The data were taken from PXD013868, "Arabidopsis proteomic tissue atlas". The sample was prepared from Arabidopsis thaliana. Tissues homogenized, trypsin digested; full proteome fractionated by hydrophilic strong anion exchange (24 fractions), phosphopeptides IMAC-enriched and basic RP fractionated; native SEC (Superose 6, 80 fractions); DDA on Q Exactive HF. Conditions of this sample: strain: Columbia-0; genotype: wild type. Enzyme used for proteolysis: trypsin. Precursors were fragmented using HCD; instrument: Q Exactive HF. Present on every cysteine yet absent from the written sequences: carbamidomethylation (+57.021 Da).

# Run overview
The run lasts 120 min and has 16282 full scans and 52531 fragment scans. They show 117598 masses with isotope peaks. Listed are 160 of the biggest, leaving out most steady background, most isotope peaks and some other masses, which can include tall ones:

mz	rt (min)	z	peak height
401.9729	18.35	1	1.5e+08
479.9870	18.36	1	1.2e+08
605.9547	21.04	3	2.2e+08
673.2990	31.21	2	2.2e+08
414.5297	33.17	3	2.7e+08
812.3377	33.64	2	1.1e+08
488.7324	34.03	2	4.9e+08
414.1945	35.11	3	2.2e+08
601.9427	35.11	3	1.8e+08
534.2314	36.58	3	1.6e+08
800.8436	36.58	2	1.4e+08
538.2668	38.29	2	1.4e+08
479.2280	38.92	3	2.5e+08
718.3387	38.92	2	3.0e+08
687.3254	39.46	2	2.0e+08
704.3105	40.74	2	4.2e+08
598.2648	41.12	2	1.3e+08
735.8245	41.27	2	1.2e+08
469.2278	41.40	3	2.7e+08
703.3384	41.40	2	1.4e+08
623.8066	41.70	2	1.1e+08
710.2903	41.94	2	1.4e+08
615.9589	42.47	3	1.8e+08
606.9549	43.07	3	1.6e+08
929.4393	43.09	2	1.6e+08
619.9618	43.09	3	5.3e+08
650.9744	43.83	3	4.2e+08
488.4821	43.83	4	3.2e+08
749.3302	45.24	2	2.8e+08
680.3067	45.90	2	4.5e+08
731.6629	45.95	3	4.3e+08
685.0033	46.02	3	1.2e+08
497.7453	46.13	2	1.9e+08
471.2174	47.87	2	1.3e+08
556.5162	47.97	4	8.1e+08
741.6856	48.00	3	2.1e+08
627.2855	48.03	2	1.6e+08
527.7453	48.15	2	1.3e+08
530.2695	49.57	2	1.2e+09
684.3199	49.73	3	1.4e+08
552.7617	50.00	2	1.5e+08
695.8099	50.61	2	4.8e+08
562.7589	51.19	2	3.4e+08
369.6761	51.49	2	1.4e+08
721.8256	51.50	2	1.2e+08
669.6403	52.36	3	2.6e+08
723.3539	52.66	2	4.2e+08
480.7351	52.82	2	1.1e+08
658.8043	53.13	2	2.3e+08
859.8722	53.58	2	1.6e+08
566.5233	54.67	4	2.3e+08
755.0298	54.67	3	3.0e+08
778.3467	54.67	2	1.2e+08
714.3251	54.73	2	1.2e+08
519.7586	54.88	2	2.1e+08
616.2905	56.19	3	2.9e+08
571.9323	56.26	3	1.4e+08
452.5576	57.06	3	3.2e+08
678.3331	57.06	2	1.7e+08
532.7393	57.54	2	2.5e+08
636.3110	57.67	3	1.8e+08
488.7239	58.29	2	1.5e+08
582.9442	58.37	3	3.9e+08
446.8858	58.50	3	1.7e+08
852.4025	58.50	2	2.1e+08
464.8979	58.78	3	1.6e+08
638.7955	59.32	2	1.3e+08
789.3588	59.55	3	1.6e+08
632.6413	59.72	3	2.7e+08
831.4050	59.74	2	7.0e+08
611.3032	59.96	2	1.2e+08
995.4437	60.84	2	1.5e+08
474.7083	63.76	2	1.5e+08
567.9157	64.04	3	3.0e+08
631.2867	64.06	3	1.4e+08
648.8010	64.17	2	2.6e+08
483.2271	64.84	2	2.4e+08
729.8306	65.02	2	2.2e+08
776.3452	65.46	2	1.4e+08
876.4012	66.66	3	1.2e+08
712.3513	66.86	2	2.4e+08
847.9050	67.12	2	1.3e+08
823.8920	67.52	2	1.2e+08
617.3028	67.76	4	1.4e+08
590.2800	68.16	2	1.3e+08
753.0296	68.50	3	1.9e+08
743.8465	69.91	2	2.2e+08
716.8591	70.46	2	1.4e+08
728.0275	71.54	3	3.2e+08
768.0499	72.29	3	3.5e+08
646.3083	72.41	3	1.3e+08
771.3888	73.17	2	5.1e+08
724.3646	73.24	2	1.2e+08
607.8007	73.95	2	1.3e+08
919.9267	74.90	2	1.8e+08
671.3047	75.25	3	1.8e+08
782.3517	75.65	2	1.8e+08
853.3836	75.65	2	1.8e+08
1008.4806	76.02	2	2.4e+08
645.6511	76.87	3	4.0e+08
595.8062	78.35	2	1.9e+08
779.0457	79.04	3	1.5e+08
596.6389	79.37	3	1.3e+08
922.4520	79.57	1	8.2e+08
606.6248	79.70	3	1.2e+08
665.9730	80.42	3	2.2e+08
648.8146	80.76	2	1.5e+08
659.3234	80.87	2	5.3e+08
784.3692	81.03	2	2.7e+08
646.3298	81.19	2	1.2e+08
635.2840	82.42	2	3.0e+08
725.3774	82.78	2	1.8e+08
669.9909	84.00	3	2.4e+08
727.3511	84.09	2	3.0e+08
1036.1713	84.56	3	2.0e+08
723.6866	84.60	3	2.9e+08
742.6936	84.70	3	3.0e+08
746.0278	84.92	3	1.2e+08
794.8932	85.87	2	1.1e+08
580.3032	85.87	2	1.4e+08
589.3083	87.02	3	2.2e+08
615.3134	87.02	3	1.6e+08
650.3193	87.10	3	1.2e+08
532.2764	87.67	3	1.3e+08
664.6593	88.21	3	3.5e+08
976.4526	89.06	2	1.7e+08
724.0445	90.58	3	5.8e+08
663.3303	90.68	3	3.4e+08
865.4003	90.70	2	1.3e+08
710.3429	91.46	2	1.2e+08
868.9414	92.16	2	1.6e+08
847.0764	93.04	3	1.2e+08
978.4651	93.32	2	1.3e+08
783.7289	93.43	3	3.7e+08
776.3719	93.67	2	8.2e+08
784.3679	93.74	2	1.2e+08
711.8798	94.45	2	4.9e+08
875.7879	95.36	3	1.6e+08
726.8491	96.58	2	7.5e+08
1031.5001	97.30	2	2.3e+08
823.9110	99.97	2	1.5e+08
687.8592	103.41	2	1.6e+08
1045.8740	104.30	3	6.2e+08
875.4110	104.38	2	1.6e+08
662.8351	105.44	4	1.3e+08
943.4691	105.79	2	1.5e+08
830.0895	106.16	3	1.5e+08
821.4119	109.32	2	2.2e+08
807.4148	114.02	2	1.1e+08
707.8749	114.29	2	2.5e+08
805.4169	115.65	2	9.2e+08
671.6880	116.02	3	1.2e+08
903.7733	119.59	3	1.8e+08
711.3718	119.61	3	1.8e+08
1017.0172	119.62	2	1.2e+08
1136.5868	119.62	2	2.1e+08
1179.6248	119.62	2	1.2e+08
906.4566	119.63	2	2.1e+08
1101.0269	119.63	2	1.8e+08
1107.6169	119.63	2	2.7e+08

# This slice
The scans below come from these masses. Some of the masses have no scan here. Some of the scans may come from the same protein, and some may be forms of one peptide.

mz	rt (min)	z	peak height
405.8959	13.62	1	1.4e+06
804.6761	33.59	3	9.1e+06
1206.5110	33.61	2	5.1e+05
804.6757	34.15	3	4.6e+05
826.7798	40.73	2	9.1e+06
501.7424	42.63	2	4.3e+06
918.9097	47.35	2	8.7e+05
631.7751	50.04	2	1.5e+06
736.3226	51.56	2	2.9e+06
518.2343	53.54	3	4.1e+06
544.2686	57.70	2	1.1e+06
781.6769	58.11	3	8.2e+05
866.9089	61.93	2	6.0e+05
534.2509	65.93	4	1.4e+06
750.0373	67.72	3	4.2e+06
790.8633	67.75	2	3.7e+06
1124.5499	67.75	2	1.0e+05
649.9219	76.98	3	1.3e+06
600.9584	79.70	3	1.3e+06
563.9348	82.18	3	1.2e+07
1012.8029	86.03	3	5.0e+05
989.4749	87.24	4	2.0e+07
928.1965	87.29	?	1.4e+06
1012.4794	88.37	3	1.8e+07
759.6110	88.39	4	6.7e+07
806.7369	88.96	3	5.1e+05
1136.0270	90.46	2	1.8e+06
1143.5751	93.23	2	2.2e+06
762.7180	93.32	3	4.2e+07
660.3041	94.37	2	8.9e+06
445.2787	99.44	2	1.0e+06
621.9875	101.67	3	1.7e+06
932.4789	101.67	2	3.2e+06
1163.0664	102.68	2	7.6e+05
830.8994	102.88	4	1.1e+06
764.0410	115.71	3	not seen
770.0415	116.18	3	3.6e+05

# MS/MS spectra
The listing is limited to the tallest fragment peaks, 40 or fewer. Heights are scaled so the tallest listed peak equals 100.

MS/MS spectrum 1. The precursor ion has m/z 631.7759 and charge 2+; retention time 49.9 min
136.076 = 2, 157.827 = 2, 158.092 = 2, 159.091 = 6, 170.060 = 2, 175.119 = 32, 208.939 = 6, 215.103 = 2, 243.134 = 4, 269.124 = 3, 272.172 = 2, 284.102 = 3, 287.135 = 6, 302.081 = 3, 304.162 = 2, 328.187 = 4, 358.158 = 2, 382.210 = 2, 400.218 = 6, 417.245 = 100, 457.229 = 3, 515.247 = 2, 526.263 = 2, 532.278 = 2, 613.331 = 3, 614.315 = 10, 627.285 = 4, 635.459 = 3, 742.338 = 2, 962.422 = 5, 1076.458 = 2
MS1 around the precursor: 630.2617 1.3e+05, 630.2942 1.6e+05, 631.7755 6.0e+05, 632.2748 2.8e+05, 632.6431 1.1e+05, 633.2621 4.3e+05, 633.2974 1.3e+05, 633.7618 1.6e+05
Explained peaks:
- y1, 175.119
- imm W, 159.091
- y8, 962.422
- b2-NH3, 284.102
- imm Y, 136.076
- y9, 1076.458
- y1-NH3, 158.092
- y6, 742.338
- y4, 526.263
Putative peptide: WNGYDTSTYR
Match probability: 0.99

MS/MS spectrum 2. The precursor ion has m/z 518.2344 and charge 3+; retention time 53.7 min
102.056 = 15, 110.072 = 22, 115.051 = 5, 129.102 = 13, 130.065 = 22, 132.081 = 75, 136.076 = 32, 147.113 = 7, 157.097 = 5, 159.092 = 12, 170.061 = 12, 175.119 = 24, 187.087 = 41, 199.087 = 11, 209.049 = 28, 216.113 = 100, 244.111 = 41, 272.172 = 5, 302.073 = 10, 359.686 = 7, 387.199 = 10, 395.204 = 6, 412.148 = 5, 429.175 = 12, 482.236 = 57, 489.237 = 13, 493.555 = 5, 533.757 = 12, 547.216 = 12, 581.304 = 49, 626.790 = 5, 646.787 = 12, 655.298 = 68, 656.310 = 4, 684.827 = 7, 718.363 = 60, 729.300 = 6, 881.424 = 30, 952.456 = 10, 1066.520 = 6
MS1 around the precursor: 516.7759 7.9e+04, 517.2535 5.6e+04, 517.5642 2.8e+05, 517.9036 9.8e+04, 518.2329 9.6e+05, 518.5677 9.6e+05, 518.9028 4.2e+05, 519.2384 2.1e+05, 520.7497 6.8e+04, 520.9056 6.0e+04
Explained peaks:
- a2, 216.113
- y12++, 655.298
- y6, 718.363
- y4, 482.236
- y5, 581.304
- b2, 244.111
- imm Y, 136.076
- y7, 881.424
- y1, 175.119
- imm H, 110.072
- imm E, 102.056
- imm W, 159.092
- y9++, 533.757
- y12-NH3++, 646.787
- y8, 952.456
- y6++, 359.686
- y3, 395.204
- y9, 1066.520
- internal GG, 115.051
- y11++, 626.790
Putative peptide: GWGGENAYHVSGYR
Match probability: 0.99

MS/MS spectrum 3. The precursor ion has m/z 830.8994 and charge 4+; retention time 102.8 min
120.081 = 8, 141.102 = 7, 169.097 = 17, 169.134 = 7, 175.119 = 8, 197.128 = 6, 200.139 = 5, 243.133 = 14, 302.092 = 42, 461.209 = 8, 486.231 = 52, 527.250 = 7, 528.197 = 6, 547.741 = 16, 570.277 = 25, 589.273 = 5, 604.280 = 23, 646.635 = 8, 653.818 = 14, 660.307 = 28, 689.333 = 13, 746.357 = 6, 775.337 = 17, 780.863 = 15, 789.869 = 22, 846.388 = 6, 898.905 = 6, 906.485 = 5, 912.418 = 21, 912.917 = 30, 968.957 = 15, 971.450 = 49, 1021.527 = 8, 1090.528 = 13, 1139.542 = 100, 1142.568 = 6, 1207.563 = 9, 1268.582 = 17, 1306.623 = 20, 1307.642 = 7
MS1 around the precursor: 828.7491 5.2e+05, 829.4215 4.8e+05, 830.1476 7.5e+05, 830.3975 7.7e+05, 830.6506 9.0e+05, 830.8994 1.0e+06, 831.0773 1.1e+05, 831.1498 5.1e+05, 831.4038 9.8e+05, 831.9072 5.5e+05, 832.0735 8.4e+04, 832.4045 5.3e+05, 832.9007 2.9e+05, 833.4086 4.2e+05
Explained peaks:
- y11, 1139.542
- y9++, 486.231
- y9, 971.450
- b16++ M+1, 912.917
- y6, 660.307
- y11++, 570.277
- b10++, 604.280
- b14++, 789.869
- b16++, 912.418
- b11, 1306.623
- y12, 1268.582
- y7, 775.337
- internal PA, 169.097
- b9++, 547.741
- b14-H2O++, 780.863
- b17++, 968.957
- internal LE, 243.133
- b11++, 653.818
- b12++, 689.333
- b10, 1207.563
- y4, 461.209
- y1, 175.119
- internal PV-CO, 169.134
- internal PA-CO, 141.102
- b13++, 746.357
- internal PV, 197.128
- b15-H2O++, 846.388
- y5, 589.273
Putative peptide: MLHISHMEDLVANSMNILEPAPVDAQGNDR with an M+3 precursor
Match probability: 0.98

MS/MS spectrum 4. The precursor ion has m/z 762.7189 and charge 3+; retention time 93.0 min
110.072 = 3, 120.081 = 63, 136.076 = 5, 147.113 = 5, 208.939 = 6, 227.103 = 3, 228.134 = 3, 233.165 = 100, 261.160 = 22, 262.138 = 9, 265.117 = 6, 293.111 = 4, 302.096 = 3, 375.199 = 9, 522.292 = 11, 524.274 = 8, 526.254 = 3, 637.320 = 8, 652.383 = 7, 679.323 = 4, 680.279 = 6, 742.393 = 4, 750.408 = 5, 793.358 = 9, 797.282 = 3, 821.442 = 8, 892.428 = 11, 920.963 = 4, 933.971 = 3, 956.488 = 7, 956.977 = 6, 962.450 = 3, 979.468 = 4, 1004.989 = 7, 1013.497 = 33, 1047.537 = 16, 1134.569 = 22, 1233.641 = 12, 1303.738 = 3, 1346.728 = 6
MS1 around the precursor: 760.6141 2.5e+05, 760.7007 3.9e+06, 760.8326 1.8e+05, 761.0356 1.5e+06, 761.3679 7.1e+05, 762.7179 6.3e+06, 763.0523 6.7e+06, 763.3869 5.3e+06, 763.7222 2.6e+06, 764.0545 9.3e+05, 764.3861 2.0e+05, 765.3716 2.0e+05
Explained peaks:
- a2, 233.165
- imm F, 120.081
- y18++, 1013.497
- b2, 261.160
- y10, 1134.569
- y9, 1047.537
- y11, 1233.641
- y4, 522.292
- y2, 262.138
- b3, 375.199
- y5, 637.320
- y9++, 524.274
- y7, 821.442
- y18-NH3++, 1004.989
- y17++, 956.488
- y12, 1346.728
- y1, 147.113
- y6, 750.408
- y16++, 920.963
- y13++, 742.393
- imm H, 110.072
- internal PE, 227.103
- internal IN, 228.134
- internal PEAID, 526.254
Putative peptide: FINADNQHLVSPEAIDFLDK
Match probability: 0.99

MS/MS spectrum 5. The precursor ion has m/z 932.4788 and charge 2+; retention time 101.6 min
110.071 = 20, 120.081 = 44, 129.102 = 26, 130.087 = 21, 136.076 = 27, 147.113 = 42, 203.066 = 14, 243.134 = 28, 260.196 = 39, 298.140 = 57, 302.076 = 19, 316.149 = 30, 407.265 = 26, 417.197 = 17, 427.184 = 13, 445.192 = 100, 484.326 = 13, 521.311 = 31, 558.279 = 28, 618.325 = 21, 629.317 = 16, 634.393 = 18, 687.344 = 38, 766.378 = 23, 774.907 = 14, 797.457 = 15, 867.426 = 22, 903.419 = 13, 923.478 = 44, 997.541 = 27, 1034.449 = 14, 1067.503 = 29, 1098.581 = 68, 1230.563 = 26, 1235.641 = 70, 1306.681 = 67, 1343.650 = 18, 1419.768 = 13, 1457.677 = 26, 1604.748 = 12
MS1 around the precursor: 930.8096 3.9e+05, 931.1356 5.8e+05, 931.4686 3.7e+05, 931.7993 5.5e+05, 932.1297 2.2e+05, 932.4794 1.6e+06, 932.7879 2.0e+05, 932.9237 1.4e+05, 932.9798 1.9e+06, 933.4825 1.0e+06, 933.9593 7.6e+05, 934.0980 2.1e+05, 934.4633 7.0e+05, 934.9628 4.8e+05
Explained peaks:
- b4, 445.192
- y10, 1235.641
- y9, 1098.581
- y11, 1306.681
- b3-H2O, 298.140
- imm F, 120.081
- precursor-H2O++, 923.478
- y1, 147.113
- y2, 260.196
- y4, 521.311
- b3, 316.149
- b10, 1067.503
- internal LE, 243.134
- b5, 558.279
- imm Y, 136.076
- y8, 997.541
- b11, 1230.563
- y1-H2O, 129.102
- y3, 407.265
- b13, 1457.677
- b7, 766.378
- b8, 867.426
- y1-NH3, 130.087
- y10++, 618.325
- imm H, 110.071
- y5, 634.393
- b12, 1343.650
- a4, 417.197
- b6, 629.317
- y6, 797.457
- b2, 203.066
- y13++, 774.907
- y12, 1419.768
- b4-H2O, 427.184
- b14, 1604.748
Putative peptide: DSLEIAHTAEYLNFLK
Match probability: 0.99

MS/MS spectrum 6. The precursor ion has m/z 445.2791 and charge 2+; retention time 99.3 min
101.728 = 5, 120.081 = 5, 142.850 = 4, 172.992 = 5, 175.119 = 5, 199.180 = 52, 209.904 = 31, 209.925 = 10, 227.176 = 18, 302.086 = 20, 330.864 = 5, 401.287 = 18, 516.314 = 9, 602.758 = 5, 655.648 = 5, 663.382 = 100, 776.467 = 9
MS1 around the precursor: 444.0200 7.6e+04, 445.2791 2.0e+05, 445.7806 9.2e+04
Explained peaks:
- y5, 663.382
- a2, 199.180
- b2, 227.176
- y3, 401.287
- y6, 776.467
- y4, 516.314
- y1, 175.119
- imm F, 120.081
Putative peptide: IIFDLLR
Match probability: 0.90
Alternatives: ILFDIIR (0.10)

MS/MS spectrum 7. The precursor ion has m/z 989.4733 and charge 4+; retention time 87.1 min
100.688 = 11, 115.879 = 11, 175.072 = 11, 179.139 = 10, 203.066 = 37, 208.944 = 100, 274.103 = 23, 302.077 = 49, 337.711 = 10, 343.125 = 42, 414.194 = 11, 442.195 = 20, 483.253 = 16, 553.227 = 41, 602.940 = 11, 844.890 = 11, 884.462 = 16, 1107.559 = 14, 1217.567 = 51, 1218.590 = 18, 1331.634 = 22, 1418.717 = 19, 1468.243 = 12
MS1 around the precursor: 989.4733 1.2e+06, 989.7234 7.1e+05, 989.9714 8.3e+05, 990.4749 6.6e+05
Explained peaks:
- y9, 1217.567
- b4-H2O, 343.125
- b2, 203.066
- b3, 274.103
- y10, 1331.634
- b5-H2O, 442.195
- y23++, 1418.717
- internal PEQK, 483.253
- y24++, 1468.243
- a2, 175.072
Putative peptide: SDASVDGSDNAVPEQKPTWEPIVTVNPNFEEYYKK with an M+1 precursor
Match probability: 0.55
Alternatives: another sequence or form (0.45)

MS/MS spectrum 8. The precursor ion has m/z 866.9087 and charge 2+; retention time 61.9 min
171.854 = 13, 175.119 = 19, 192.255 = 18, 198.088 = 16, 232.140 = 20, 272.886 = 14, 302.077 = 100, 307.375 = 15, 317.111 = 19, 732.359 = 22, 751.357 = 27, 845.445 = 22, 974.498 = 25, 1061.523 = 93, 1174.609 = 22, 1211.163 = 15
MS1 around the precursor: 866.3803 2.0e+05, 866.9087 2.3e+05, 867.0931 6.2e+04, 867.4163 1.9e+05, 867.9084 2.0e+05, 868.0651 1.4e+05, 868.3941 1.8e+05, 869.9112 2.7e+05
Explained peaks:
- y10, 1061.523
- y9, 974.498
- y7, 732.359
- y8, 845.445
- y11, 1174.609
- y2, 232.140
- y1, 175.119
- b4, 317.111
Putative peptide: SGGDQNLSELDINSAGR
Match probability: 0.99

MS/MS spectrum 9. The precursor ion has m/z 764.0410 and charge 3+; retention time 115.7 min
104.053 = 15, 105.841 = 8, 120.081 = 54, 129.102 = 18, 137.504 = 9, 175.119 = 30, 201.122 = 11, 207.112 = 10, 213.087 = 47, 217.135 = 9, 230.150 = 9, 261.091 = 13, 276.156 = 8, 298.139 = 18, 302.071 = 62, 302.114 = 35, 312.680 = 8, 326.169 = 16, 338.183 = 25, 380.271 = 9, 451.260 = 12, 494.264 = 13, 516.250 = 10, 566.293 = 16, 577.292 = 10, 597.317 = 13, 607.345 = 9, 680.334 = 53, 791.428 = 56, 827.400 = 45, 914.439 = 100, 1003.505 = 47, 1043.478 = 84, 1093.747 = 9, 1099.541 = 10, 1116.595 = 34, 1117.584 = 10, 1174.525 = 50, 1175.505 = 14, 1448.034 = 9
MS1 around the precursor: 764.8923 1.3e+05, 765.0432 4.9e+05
Explained peaks:
- y7, 914.439
- y8, 1043.478
- b7, 791.428
- imm F, 120.081
- y5, 680.334
- y9, 1174.525
- internal PD, 213.087
- b9, 1003.505
- y6, 827.400
- b10, 1116.595
- y1, 175.119
- y2, 338.183
- internal LPD, 326.169
- y4, 566.293
- imm M, 104.053
- internal ME, 261.091
- y3, 451.260
- b5, 577.292
- b2, 230.150
Putative peptide: TKFEATLPDIMESFNDLYR
Match probability: 0.99

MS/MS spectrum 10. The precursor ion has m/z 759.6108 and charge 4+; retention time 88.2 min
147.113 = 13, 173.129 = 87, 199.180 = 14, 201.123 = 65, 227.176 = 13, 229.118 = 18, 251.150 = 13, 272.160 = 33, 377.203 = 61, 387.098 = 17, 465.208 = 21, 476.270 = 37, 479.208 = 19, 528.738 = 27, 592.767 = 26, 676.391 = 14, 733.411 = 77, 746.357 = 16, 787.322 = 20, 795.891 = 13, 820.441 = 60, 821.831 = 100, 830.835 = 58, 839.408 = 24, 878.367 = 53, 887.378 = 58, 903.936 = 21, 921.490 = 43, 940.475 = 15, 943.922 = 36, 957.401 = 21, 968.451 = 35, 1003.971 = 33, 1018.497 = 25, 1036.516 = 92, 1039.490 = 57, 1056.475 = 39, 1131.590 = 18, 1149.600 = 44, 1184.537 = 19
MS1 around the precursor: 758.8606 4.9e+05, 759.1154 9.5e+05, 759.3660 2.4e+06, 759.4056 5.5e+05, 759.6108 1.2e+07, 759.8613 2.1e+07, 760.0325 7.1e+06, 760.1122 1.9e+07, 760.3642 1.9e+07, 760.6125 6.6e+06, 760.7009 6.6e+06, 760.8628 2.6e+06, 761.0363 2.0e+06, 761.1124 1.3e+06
Explained peaks:
- b14-H2O++, 821.831
- y10, 1036.516
- internal SL-CO, 173.129
- y7, 733.411
- internal SL, 201.123
- y3, 377.203
- y8, 820.441
- b14++, 830.835
- b15++, 887.378
- b15-H2O++, 878.367
- y11, 1149.600
- y9, 921.490
- b8, 1056.475
- y4, 476.270
- b16++, 943.922
- b8++, 528.738
- b9++, 592.767
- y10-H2O, 1018.497
- b7, 957.401
- b13++, 787.322
- b7++, 479.208
- b9, 1184.537
- internal LD, 229.118
- y11-H2O, 1131.590
- y6, 676.391
- internal LL-CO, 199.180
- internal LL, 227.176
- y1, 147.113
- b2, 251.150
Putative peptide: LHFHDCFVQGCDGSLLLDTSGSIVTEK
Match probability: 0.99

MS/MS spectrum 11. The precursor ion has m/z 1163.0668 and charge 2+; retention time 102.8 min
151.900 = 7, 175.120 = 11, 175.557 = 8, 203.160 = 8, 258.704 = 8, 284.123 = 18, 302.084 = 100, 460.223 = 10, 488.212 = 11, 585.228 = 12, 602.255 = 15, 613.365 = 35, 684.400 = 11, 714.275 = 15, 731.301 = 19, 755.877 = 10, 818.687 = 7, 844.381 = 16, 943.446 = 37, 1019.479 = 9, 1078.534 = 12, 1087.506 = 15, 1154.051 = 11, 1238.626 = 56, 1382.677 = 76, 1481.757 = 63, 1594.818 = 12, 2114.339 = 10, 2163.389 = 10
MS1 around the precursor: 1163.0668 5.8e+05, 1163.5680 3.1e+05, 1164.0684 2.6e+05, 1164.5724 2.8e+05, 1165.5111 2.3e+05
Explained peaks:
- y12, 1382.677
- y13, 1481.757
- y10, 1238.626
- b9, 943.446
- y5, 613.365
- b7, 731.301
- b3, 284.123
- b8, 844.381
- b11, 1087.506
- b7-NH3, 714.275
- b6, 602.255
- y14, 1594.818
- b6-NH3, 585.228
- y6, 684.400
- b5, 488.212
- precursor-H2O++, 1154.051
- y1, 175.120
Putative peptide: PGEGFNEIVGSPYYMAPEVLR
Match probability: 0.99

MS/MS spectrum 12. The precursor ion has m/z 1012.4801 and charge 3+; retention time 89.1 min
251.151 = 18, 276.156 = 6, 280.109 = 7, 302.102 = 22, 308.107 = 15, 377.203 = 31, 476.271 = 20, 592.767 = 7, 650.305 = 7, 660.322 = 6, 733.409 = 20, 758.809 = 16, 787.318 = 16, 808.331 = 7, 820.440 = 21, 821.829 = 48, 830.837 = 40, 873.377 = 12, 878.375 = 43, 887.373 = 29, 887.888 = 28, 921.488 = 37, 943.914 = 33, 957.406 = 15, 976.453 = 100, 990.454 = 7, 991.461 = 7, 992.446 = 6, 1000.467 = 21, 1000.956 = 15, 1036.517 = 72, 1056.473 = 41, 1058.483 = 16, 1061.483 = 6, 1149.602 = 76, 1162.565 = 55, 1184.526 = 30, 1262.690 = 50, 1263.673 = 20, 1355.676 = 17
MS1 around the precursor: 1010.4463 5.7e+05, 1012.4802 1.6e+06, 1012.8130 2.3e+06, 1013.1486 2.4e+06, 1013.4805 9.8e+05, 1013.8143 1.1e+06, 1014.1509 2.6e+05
The same neutral mass as scan 10, in a different charge state. Shared peaks include that scan's b16++, y3, y4, y7, y8, y9, y10 and y11.
Explained peaks:
- y11, 1149.602
- y10, 1036.517
- y12, 1262.690
- b14-H2O++, 821.829
- b15-H2O++, 878.375
- b8, 1056.473
- b14++, 830.837
- y9, 921.488
- b16++, 943.914
- y3, 377.203
- b9, 1184.526
- b15++, 887.373
- b17++, 1000.467
- y8, 820.440
- y4, 476.271
- y7, 733.409
- b2, 251.151
- b12++, 758.809
- b13++, 787.318
- internal CF, 308.107
- b7, 957.406
- b5, 650.305
- b17-H2O++, 991.461
- internal CF-CO, 280.109
- b9++, 592.767
- y2, 276.156
Putative peptide: LHFHDCFVQGCDGSLLLDTSGSIVTEK
Match probability: 0.99

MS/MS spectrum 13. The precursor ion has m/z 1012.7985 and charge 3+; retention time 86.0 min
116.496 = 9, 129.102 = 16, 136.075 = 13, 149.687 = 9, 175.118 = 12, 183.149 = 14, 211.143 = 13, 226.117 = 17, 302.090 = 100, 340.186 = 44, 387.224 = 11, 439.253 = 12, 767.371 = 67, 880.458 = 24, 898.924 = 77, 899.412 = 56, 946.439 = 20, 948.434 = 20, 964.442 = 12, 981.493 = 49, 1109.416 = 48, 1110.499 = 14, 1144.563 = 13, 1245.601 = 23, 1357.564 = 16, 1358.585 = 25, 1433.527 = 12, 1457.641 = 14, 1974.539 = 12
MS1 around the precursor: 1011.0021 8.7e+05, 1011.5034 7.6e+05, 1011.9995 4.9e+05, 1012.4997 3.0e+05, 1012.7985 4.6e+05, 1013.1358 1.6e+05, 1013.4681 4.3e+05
Explained peaks:
- y7, 767.371
- y9, 981.493
- b10, 1109.416
- y8, 880.458
- y11, 1245.601
- internal PGA, 226.117
- y10, 1144.563
- imm Y, 136.075
- y1, 175.118
- internal VSVT, 387.224
Putative peptide: YHSADGEEGYPGAVSVTATYTLTSATTMR
Match probability: 0.90

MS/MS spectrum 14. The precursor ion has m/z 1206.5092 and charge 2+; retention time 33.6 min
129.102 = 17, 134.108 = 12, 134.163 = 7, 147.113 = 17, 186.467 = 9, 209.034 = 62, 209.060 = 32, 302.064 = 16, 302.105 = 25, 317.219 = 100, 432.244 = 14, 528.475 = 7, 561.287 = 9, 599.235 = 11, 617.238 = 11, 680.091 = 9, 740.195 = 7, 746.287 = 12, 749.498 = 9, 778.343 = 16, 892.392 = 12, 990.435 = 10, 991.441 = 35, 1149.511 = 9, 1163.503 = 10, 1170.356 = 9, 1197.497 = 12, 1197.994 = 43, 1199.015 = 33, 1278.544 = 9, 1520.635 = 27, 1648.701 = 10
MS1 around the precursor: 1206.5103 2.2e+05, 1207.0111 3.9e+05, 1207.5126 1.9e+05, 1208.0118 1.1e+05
Explained peaks:
- y3, 317.219
- precursor-NH3++, 1197.994
- y9, 991.441
- b14, 1520.635
- y1, 147.113
- y1-H2O, 129.102
- y7, 778.343
- y4, 432.244
- b7-H2O, 746.287
- b8, 892.392
- precursor-H2O++, 1197.497
- b6-H2O, 617.238
- y11, 1163.503
- y18++, 990.435
- y5, 561.287
Putative peptide: DSTETTEKNENGDVNGCEDGLK
Match probability: 0.99

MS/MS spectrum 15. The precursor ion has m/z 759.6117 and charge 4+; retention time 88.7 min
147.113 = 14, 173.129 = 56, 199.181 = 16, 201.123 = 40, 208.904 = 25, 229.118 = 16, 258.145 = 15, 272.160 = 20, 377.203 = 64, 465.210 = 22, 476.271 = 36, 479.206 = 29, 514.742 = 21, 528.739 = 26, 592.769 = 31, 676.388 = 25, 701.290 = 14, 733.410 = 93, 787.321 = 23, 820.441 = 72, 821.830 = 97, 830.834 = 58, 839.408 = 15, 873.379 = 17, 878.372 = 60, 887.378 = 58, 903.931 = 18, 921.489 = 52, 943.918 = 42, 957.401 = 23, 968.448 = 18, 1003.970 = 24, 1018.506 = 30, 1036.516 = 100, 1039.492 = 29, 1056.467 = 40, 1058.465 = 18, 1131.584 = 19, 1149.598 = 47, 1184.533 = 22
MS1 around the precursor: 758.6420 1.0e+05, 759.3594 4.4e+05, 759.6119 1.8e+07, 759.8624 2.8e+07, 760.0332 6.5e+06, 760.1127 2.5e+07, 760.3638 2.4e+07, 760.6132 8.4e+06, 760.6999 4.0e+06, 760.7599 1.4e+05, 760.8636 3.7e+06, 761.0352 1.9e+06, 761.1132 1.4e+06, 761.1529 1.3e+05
The same neutral mass as scan 12, at another charge and at about the same time. The peaks in common include scan 12's b16++, y3, y4, y7, y8, y9, y10 and y11.
Explained peaks:
- y10, 1036.516
- b14-H2O++, 821.830
- y7, 733.410
- y8, 820.441
- y3, 377.203
- b15-H2O++, 878.372
- b14++, 830.834
- b15++, 887.378
- internal SL-CO, 173.129
- y9, 921.489
- y11, 1149.598
- b16++, 943.918
- internal SL, 201.123
- b8, 1056.467
- y4, 476.271
- b9++, 592.769
- y10-H2O, 1018.506
- b7++, 479.206
- b8++, 528.739
- y6, 676.388
- b7, 957.401
- b13++, 787.321
- b9, 1184.533
- y11-H2O, 1131.584
- internal LD, 229.118
- y2-H2O, 258.145
- y1, 147.113
- b11++, 701.290
Putative peptide: LHFHDCFVQGCDGSLLLDTSGSIVTEK
Match probability: 0.99

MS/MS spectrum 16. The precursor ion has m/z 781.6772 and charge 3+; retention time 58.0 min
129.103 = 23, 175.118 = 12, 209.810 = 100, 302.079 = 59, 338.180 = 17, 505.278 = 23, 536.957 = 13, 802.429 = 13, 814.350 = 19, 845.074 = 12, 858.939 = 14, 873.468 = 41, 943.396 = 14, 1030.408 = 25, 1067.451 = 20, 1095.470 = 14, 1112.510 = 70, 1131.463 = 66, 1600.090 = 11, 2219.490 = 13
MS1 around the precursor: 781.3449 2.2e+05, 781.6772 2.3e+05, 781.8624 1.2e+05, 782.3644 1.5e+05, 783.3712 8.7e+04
Explained peaks:
- b9, 1112.510
- y9, 1131.463
- y8, 1030.408
- b4, 505.278
- y6, 814.350
- y2, 338.180
- b9-NH3, 1095.470
- y7, 943.396
- y1, 175.118
Putative peptide: KYNVNYTNDVTSEEM[+15.9949]EAYR with an M+1 precursor
Match probability: 0.85
Alternatives: another sequence or form (0.15)

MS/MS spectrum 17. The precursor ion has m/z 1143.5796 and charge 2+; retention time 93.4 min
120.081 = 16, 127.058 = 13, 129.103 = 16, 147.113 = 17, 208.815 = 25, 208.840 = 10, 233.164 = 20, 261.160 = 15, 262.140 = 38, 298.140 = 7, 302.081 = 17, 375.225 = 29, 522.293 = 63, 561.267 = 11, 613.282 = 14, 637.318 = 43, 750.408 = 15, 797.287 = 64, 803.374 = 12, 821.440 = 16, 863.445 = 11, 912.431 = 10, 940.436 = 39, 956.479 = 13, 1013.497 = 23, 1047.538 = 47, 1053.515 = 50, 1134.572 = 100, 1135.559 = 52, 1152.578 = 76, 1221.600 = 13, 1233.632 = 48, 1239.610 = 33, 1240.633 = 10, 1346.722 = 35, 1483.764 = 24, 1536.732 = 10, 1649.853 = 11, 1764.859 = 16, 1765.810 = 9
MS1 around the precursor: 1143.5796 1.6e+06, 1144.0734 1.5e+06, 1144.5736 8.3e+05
Same neutral mass as scan 4, at another charge and at about the same time. Recurring here: scan 4's y5, y6, y7, y9, y10, y11, y12 and y18++.
Explained peaks:
- y10, 1134.572
- b10, 1152.578
- y4, 522.293
- b10-NH3, 1135.559
- b9, 1053.515
- y11, 1233.632
- y9, 1047.538
- y5, 637.318
- b8, 940.436
- y2, 262.140
- y12, 1346.722
- b11, 1239.610
- y3, 375.225
- y13, 1483.764
- y18++, 1013.497
- a2, 233.164
- y1, 147.113
- y1-H2O, 129.103
- b16, 1764.859
- y7, 821.440
- imm F, 120.081
- b2, 261.160
- y6, 750.408
- b11-H2O, 1221.600
- b17++, 956.479
- b7, 803.374
- y15++, 863.445
- b15, 1649.853
- b5, 561.267
- y16-NH3++, 912.431
- b14, 1536.732
- internal PEA, 298.140
Putative peptide: FINADNQHLVSPEAIDFLDK
Match probability: 0.90

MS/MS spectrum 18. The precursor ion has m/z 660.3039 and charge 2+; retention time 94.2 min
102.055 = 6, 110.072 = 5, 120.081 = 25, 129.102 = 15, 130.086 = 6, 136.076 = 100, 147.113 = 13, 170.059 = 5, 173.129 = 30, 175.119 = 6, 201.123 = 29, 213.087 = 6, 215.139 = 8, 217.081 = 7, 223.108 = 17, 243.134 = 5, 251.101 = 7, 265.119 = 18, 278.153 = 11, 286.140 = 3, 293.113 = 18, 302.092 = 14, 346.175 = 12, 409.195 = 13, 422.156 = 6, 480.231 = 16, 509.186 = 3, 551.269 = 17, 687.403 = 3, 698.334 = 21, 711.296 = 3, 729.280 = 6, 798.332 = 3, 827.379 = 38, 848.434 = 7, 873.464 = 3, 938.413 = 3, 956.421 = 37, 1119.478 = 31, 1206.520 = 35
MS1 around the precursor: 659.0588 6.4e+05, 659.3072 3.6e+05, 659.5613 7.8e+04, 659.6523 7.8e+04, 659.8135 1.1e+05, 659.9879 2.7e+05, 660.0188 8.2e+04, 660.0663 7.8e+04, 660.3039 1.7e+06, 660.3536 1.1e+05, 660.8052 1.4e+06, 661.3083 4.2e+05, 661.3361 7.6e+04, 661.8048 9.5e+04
Explained peaks:
- imm Y, 136.076
- y7, 827.379
- y8, 956.421
- y10, 1206.520
- y9, 1119.478
- a2, 173.129
- b2, 201.123
- imm F, 120.081
- y6, 698.334
- internal YE-CO, 265.119
- internal YE, 293.113
- internal SY-CO, 223.108
- y5, 551.269
- y4, 480.231
- y1-H2O, 129.102
- y3, 409.195
- y1, 147.113
- b3-H2O, 346.175
- y2, 278.153
- internal SY, 251.101
- imm E, 102.055
- internal YEE, 422.156
- y1-NH3, 130.086
- y8-H2O, 938.413
- internal SYEE, 509.186
Putative peptide: ISYEEFAAMMK
Match probability: 0.99

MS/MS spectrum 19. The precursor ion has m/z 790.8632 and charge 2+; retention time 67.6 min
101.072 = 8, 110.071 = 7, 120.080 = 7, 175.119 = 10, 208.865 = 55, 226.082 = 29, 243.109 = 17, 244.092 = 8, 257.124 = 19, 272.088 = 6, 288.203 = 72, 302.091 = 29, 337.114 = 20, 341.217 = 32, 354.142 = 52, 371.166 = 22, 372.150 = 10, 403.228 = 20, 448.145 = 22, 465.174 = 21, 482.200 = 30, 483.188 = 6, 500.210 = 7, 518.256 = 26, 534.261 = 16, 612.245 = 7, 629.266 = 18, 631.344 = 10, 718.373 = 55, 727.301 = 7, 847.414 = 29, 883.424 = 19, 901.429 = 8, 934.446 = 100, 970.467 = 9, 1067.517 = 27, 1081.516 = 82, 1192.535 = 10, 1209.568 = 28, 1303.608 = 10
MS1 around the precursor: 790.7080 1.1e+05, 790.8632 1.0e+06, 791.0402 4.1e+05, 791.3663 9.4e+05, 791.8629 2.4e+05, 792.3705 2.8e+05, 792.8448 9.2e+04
Explained peaks:
- y8, 934.446
- y9, 1081.516
- y2, 288.203
- y6, 718.373
- b3-H2O, 354.142
- b4-H2O, 482.200
- b2-H2O, 226.082
- y7, 847.414
- y10, 1209.568
- y4, 518.256
- internal NQQ, 371.166
- y3, 403.228
- internal QQ, 257.124
- b5-H2O, 629.266
- internal NQ, 243.109
- y5, 631.344
- y10-NH3, 1192.535
- y1, 175.119
- b3, 372.150
- b2, 244.092
- imm Q, 101.072
- b4, 500.210
- imm F, 120.080
- b4-NH3, 483.188
Putative peptide: ENQQFSESIDDLR
Match probability: 0.99

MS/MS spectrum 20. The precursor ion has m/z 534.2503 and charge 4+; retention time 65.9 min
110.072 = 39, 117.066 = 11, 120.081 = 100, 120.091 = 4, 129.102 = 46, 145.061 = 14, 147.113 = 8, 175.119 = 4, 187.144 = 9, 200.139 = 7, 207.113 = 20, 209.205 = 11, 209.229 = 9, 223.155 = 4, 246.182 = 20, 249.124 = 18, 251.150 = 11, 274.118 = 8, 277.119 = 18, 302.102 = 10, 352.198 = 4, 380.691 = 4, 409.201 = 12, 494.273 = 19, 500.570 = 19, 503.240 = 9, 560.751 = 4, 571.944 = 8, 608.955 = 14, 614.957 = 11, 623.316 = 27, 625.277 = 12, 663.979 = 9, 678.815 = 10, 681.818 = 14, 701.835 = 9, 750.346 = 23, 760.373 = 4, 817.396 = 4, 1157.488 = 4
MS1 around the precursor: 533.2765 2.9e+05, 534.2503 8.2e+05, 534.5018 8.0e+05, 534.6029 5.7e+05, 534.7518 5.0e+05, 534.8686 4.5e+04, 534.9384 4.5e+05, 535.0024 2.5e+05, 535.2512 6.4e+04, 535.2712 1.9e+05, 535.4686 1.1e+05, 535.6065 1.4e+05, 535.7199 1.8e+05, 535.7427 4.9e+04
Explained peaks:
- imm F, 120.081
- imm H, 110.072
- y5, 623.316
- y13++, 750.346
- y13+++, 500.570
- y4, 494.273
- internal FE-CO, 249.124
- internal FE, 277.119
- b2, 145.061
- y12++, 681.818
- y11++, 625.277
- y7++, 409.201
- a2, 117.066
- y16+++, 614.957
- internal IH, 251.150
- b13-H2O++, 678.815
- y9++, 503.240
- y17+++, 663.979
- b3-H2O, 274.118
- y15+++, 571.944
- y1, 175.119
- internal IH-CO, 223.155
- y7, 817.396
- y6++, 380.691
- internal TIH, 352.198
- y10++, 560.751
- y6, 760.373
Putative peptide: GSFETIHIQ[+0.9840]DSTGHEFATR
Match probability: 0.98

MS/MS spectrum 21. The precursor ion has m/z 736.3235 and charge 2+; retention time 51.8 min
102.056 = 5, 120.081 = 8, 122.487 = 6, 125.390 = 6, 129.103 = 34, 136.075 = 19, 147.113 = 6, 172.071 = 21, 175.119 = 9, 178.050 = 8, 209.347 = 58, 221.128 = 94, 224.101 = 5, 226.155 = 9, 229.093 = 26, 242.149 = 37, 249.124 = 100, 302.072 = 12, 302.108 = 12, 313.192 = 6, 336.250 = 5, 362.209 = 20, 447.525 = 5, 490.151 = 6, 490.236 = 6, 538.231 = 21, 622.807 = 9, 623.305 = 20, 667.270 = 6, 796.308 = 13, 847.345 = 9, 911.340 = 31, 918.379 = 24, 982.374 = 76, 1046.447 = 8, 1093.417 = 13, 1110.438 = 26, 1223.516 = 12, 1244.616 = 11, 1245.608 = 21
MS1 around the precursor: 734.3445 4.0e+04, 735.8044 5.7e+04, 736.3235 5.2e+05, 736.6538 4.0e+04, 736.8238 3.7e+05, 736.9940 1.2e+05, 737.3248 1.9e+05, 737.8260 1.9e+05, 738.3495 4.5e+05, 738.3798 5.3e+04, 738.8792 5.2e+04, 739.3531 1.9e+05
Explained peaks:
- b2, 249.124
- a2, 221.128
- y8, 982.374
- internal LQ, 242.149
- y7, 911.340
- y9, 1110.438
- y8-CH4SO, 918.379
- y4, 538.231
- b3, 362.209
- y9-NH3, 1093.417
- y6, 796.308
- y10, 1223.516
- y7-CH4SO, 847.345
- y1, 175.119
- imm F, 120.081
- y5, 667.270
- imm E, 102.056
Putative peptide: TFLQADEETM[+15.9949]DR
Match probability: 0.99

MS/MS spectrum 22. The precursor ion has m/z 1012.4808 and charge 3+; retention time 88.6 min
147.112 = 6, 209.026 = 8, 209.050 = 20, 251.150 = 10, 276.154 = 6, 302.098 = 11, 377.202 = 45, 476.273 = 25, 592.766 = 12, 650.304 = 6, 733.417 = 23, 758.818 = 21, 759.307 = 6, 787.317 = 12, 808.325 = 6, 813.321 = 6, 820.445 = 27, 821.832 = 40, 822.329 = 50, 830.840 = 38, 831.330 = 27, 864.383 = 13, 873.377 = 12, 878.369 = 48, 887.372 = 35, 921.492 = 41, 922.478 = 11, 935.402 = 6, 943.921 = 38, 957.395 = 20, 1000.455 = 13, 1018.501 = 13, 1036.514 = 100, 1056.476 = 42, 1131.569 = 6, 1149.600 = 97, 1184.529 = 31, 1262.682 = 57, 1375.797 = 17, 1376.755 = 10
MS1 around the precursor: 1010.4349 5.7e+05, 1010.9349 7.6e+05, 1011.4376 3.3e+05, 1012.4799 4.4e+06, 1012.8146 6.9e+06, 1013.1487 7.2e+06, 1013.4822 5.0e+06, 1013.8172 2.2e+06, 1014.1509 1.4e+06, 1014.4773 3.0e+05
Same precursor as scan 12. Recurring here: scan 12's y3, y4, y7, y8, y9, y10, y11 and y12.
Explained peaks:
- y10, 1036.514
- y11, 1149.600
- y12, 1262.682
- b14-NH3++, 822.329
- b15-H2O++, 878.369
- y3, 377.202
- b8, 1056.476
- y9, 921.492
- b14-H2O++, 821.832
- b16++, 943.921
- b14++, 830.840
- b15++, 887.372
- b9, 1184.529
- y8, 820.445
- y4, 476.273
- y7, 733.417
- b12++, 758.818
- b7, 957.395
- b17++, 1000.455
- y10-H2O, 1018.501
- b13++, 787.317
- b9++, 592.766
- b2, 251.150
- y1, 147.112
- y2, 276.154
- b16-NH3++, 935.402
- b5, 650.304
- y11-H2O, 1131.569
Putative peptide: LHFHDCFVQGCDGSLLLDTSGSIVTEK
Match probability: 0.99

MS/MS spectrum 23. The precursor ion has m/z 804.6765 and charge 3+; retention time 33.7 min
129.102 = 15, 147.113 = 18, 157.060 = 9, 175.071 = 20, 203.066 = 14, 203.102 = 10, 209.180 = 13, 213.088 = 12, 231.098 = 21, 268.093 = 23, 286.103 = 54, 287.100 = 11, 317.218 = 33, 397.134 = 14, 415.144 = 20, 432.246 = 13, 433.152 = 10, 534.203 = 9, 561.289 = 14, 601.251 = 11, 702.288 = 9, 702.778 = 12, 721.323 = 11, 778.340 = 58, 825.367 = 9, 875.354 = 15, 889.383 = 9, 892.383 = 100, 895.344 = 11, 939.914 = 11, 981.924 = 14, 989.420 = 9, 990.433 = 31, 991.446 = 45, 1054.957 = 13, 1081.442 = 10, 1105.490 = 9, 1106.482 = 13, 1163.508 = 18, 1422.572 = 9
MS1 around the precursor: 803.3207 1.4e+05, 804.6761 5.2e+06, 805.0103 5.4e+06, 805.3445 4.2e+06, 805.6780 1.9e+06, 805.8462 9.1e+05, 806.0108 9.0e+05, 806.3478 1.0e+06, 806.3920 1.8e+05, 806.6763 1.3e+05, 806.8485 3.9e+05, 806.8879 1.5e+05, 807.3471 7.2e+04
The same neutral mass as scan 14, at another charge and at about the same time. Shared peaks include that scan's y1, y3, y4, y5, y7, y9, y11 and y18++.
Explained peaks:
- b8, 892.383
- y7, 778.340
- b3-H2O, 286.103
- y9, 991.446
- y3, 317.218
- y18++, 990.433
- internal TE, 231.098
- b4-H2O, 415.144
- a2, 175.071
- y1, 147.113
- y11, 1163.508
- b8-NH3, 875.354
- y1-H2O, 129.102
- y5, 561.289
- b2, 203.066
- y18-NH3++, 981.924
- y4, 432.246
- y19++, 1054.957
- y10, 1106.482
- b13-NH3++, 702.778
- internal TE-H2O, 213.088
- y17++, 939.914
- y6, 721.323
- internal NGD, 287.100
- b4, 433.152
- internal TT, 203.102
- b5, 534.203
- b9-NH3, 989.420
- y20++, 1105.490
- b13-H2O++, 702.288
- y16++, 889.383
Putative peptide: DSTETTEKNENGDVNGCEDGLK
Match probability: 0.99

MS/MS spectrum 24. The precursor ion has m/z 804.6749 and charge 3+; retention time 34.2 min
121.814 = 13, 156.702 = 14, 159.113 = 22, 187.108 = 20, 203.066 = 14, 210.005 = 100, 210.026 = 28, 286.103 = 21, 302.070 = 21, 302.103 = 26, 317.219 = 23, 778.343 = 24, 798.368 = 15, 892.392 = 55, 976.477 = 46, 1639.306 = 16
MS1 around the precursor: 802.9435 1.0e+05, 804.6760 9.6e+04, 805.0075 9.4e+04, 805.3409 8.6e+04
Same neutral mass as scan 14, in a different charge state. Shared peaks include that scan's b8, y3 and y7.
Explained peaks:
- b8, 892.392
- y7, 778.343
- y3, 317.219
- y3++, 159.113
- b3-H2O, 286.103
- b2, 203.066
Putative peptide: DSTETTEKNENGDVNGCEDGLK
Match probability: 0.60
Alternatives: another sequence or form (0.40)

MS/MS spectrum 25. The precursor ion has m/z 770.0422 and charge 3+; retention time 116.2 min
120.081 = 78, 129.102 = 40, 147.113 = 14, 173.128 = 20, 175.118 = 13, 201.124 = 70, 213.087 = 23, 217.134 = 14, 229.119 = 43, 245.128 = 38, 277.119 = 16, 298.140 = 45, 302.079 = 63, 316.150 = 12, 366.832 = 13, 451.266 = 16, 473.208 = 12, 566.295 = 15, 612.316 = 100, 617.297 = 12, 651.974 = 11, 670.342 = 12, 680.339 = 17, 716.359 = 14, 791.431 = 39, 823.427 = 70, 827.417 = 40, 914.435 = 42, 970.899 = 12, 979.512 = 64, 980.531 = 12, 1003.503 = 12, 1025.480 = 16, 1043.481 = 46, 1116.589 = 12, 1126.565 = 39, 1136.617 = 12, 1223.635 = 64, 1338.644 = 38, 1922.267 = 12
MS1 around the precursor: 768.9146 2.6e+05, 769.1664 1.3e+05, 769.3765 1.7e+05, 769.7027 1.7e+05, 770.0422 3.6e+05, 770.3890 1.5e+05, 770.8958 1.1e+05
Explained peaks:
- imm F, 120.081
- y8, 1043.481
- y7, 914.435
- y6, 827.417
- b7, 791.431
- y5, 680.339
- y3, 451.266
- y8-H2O, 1025.480
- y4, 566.295
- y1, 175.118
- internal PDIM[+15.9949], 473.208
- b9, 1003.503
- b10, 1116.589
Putative peptide: TKFEATLPDIM[+15.9949]ESFNDLYR with an M+2 precursor
Match probability: 0.99

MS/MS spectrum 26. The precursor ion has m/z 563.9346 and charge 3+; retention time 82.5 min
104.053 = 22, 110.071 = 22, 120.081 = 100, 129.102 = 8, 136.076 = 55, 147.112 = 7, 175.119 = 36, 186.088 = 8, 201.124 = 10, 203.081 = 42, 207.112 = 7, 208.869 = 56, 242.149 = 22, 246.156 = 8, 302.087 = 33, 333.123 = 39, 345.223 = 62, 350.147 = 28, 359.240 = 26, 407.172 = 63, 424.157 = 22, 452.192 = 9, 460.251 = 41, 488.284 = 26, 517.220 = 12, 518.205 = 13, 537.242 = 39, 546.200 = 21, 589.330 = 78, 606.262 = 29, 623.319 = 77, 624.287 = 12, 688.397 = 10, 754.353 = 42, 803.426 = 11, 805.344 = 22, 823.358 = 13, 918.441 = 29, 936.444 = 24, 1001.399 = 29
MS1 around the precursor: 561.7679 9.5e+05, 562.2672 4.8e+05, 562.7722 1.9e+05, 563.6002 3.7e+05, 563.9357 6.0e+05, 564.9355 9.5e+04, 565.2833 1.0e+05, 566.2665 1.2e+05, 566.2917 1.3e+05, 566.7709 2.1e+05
Explained peaks:
- y5, 623.319
- y3, 345.223
- imm Y, 136.076
- y6, 754.353
- y4, 460.251
- y1, 175.119
- b9-H2O, 918.441
- b9, 936.444
- b8-H2O, 805.344
- imm H, 110.071
- imm M, 104.053
- b8, 823.358
Putative peptide: DPTGHDISLMYDLGR
Match probability: 0.90

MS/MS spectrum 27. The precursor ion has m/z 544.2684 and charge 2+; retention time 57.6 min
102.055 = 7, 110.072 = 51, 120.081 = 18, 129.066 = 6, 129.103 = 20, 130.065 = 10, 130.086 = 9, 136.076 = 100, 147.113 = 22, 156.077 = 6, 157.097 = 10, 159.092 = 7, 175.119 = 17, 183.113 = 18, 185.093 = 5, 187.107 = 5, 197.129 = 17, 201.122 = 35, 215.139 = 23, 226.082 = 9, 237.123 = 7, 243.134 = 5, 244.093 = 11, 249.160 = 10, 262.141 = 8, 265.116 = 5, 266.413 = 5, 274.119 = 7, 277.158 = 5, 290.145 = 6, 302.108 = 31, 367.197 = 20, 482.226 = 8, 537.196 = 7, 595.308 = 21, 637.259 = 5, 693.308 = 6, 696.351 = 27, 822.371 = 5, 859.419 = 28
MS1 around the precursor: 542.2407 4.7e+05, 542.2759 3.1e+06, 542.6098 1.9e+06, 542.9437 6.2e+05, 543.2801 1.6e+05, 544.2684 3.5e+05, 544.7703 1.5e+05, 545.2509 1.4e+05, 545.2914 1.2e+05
Explained peaks:
- imm Y, 136.076
- a2, 201.122
- y7, 859.419
- y6, 696.351
- internal TL, 215.139
- y1, 147.113
- y5, 595.308
- y3, 367.197
- y1-H2O, 129.103
- internal TL-H2O, 197.129
- y1-NH3, 130.086
- y4, 482.226
- a1, 102.055
- internal YT-CO, 237.123
- internal YT, 265.116
Putative peptide: EVYTLDGYK
Match probability: 0.99

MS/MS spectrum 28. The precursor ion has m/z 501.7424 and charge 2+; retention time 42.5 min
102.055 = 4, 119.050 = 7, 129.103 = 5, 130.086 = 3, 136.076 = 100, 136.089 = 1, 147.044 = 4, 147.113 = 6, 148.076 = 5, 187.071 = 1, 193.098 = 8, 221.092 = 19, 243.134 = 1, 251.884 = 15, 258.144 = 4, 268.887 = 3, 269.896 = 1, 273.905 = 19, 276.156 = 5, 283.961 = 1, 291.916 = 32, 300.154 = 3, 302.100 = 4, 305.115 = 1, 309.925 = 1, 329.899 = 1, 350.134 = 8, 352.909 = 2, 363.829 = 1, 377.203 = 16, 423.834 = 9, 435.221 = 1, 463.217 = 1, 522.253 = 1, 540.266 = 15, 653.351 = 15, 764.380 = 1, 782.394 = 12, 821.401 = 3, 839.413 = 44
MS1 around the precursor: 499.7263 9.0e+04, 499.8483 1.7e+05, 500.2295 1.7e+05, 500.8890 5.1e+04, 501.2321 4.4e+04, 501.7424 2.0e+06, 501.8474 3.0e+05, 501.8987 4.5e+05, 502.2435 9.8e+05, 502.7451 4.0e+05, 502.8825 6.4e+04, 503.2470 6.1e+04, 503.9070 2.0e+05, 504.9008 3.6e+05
Explained peaks:
- imm Y, 136.076
- y7, 839.413
- b2, 221.092
- y3, 377.203
- y4, 540.266
- y5, 653.351
- y6, 782.394
- b3, 350.134
- a2, 193.098
- y1, 147.113
- y2, 276.156
- y1-H2O, 129.103
- y2-H2O, 258.144
- imm E, 102.055
- y7-H2O, 821.401
- internal GEL, 300.154
- y1-NH3, 130.086
- y4-H2O, 522.253
- y6-H2O, 764.380
- b4, 463.217
- internal GE, 187.071
- internal EL, 243.134
- a4, 435.221
Putative peptide: YGELYTEK
Match probability: 0.99

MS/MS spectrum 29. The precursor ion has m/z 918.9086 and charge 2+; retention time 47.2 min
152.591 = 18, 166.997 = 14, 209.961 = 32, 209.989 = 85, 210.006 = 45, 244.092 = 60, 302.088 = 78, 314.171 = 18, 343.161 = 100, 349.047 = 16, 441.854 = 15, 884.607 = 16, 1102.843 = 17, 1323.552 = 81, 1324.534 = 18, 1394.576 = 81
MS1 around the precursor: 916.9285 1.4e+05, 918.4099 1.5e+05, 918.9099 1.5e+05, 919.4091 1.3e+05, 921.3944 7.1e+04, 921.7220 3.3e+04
Explained peaks:
- b3, 343.161
- y12, 1323.552
- y13, 1394.576
- b2, 244.092
- internal DVV, 314.171
Putative peptide: QDVVAGADTTEQGMEER with an M+1 precursor
Match probability: 0.90

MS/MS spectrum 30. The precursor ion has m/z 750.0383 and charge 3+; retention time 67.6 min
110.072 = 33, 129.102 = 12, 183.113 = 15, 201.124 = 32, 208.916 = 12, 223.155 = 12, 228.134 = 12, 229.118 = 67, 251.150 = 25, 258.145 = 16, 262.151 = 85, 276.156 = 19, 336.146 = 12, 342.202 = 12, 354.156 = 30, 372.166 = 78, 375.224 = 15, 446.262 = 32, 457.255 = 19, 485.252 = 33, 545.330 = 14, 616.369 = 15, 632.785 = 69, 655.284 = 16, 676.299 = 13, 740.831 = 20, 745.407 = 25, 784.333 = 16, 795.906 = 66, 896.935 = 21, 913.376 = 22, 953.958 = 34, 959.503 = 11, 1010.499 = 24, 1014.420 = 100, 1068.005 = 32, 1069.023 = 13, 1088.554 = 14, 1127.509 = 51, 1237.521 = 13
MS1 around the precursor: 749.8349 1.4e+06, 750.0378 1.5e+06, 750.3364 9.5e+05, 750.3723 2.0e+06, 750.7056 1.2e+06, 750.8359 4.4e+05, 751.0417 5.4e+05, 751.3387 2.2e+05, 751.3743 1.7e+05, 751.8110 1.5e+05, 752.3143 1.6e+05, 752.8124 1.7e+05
Explained peaks:
- b2, 229.118
- y14++, 795.906
- y17++, 953.958
- y19++, 1068.005
- a2, 201.124
- y4, 446.262
- y7, 745.407
- y18++, 1010.499
- y16++, 896.935
- y2, 276.156
- y2-H2O, 258.145
- y6, 616.369
- y3, 375.224
- y10, 1088.554
- y5, 545.330
- y1-H2O, 129.102
- b3, 342.202
- y9, 959.503
Putative peptide: IDLNSDPYNKEDVEAVAVEK
Match probability: 0.99
Probably co-isolated: FSHLTEEMFDSR, 2+, precursor 749.84. Ions: y2 262.151, b3 372.166, b4 485.252, y5 655.284, y6 784.333, y7 913.376, y8 1014.420, y9 1127.509, b10 1237.521

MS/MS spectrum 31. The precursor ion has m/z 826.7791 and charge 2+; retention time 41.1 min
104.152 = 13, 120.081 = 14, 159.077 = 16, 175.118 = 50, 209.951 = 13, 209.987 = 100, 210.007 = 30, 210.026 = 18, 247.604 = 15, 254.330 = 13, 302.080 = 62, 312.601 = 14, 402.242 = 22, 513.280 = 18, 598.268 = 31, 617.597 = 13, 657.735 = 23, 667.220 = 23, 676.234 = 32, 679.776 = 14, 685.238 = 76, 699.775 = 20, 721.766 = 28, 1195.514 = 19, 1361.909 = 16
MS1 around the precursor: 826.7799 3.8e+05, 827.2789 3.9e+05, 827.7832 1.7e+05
Explained peaks: none
Putative peptide: unidentified

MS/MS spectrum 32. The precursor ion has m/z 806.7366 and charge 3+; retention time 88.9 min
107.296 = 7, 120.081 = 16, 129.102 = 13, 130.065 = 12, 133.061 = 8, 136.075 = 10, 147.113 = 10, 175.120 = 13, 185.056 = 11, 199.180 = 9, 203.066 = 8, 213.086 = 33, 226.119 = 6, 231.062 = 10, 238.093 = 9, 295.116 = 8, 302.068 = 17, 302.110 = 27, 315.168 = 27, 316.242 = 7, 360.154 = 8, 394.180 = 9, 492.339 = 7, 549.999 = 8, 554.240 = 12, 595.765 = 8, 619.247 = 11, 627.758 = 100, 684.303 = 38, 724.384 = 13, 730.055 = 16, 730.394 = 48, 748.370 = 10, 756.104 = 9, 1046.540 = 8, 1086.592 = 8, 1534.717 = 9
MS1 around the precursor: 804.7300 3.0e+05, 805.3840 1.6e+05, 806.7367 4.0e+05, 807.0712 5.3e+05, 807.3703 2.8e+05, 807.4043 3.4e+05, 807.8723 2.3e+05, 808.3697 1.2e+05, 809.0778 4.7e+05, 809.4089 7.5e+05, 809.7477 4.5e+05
Explained peaks: none
Putative peptide: no peptide assigned

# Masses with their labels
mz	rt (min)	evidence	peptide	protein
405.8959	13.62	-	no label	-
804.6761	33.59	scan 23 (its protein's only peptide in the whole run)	DSTETTEKNENGDVNGCEDGLK	Uncharacterized protein At2g22400 (Q9SJZ4) (rests on one peptide)
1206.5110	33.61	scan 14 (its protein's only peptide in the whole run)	DSTETTEKNENGDVNGCEDGLK	Uncharacterized protein At2g22400 (Q9SJZ4) (rests on one peptide)
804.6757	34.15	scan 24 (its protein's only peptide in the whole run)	DSTETTEKNENGDVNGCEDGLK (uncertain)	Uncharacterized protein At2g22400 (Q9SJZ4), if the peptide is right (rests on one peptide)
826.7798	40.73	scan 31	no label	-
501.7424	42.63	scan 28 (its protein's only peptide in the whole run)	YGELYTEK	NCER2 (rests on one peptide)
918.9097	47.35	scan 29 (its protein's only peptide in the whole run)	QDVVAGADTTEQGMEER with an M+1 precursor	DCD (Development and Cell Death) domain protein (F4IUS3) (rests on one peptide)
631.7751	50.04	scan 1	WNGYDTSTYR	SMP2
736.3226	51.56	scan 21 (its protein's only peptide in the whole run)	TFLQADEETM[+15.9949]DR	SNX1 (rests on one peptide)
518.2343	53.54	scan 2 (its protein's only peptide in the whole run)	GWGGENAYHVSGYR	CCZ1B (rests on one peptide)
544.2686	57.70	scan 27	EVYTLDGYK	SMC6B
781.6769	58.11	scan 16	KYNVNYTNDVTSEEM[+15.9949]EAYR with an M+1 precursor	SMP2
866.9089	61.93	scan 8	SGGDQNLSELDINSAGR	PER15 (or a close relative)
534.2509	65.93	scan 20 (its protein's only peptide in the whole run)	GSFETIHIQ[+0.9840]DSTGHEFATR	RPS4A (or a close relative) (rests on one peptide)
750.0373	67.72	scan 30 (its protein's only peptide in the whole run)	IDLNSDPYNKEDVEAVAVEK	VAL1 (rests on one peptide)
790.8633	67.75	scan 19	ENQQFSESIDDLR	SMC6B
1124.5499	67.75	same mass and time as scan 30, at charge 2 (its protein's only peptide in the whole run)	IDLNSDPYNKEDVEAVAVEK	VAL1 (rests on one peptide)
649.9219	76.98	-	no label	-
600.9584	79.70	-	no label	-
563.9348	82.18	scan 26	DPTGHDISLMYDLGR	CPK8
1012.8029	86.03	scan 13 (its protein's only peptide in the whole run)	YHSADGEEGYPGAVSVTATYTLTSATTMR	Aldose 1-epimerase (A0A384KAZ8) (rests on one peptide)
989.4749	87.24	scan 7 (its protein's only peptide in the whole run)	SDASVDGSDNAVPEQKPTWEPIVTVNPNFEEYYKK with an M+1 precursor (uncertain)	Uncharacterized protein At2g22400 (Q9SJZ4), if the peptide is right (rests on one peptide)
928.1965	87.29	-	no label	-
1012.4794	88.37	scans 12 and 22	LHFHDCFVQGCDGSLLLDTSGSIVTEK	PER15 (or a close relative)
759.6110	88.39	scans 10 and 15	LHFHDCFVQGCDGSLLLDTSGSIVTEK	PER15 (or a close relative)
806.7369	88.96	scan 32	no label	-
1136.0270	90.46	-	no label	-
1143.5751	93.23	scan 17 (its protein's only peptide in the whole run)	FINADNQHLVSPEAIDFLDK	CKA1 (or a close relative) (rests on one peptide)
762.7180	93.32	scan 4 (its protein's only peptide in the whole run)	FINADNQHLVSPEAIDFLDK	CKA1 (or a close relative) (rests on one peptide)
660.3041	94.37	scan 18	ISYEEFAAMMK	CPK8 (or a close relative)
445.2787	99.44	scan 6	IIFDLLR	Uncharacterized protein (A0A5S9WZ03)
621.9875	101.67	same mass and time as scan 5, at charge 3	DSLEIAHTAEYLNFLK	Uncharacterized protein (A0A5S9WZ03)
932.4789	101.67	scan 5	DSLEIAHTAEYLNFLK	Uncharacterized protein (A0A5S9WZ03)
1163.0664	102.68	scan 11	PGEGFNEIVGSPYYMAPEVLR	CPK8
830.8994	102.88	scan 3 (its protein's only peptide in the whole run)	MLHISHMEDLVANSMNILEPAPVDAQGNDR with an M+3 precursor	5FCL (rests on one peptide)
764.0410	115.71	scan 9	TKFEATLPDIMESFNDLYR	RRC1
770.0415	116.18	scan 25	TKFEATLPDIM[+15.9949]ESFNDLYR with an M+2 precursor	RRC1

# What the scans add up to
- Scans 1 and 16: 2 peptides of Pre-mRNA-splicing factor SLU7-B (SMP2, O23174). These scans cover residues 145-154 and 503-521 of its 536 residues.
- Scans 5 and 6: 2 peptides of Uncharacterized protein (C24_LOCUS7997, A0A5S9WZ03). These scans cover residues 33-48 and 120-126 of its 3858 residues.
- Scans 8, 10, 12, 15 and 22: 2 peptides of Peroxidase 15 (PER15, Q9SI16). These scans cover residues 73-99 and 245-261 of its 338 residues. Each could also come from a close relative.
- Scans 11, 18 and 26: 3 peptides of Calcium-dependent protein kinase 8 (CPK8, Q42438). These scans cover residues 47-61, 211-231 and 487-497 of its 533 residues. 1 of the peptides could also come from a close relative.
- Scans 19 and 27: 2 peptides of Structural maintenance of chromosomes protein 6B (SMC6B, Q9FII7). These scans cover residues 603-611 and 865-877 of its 1057 residues.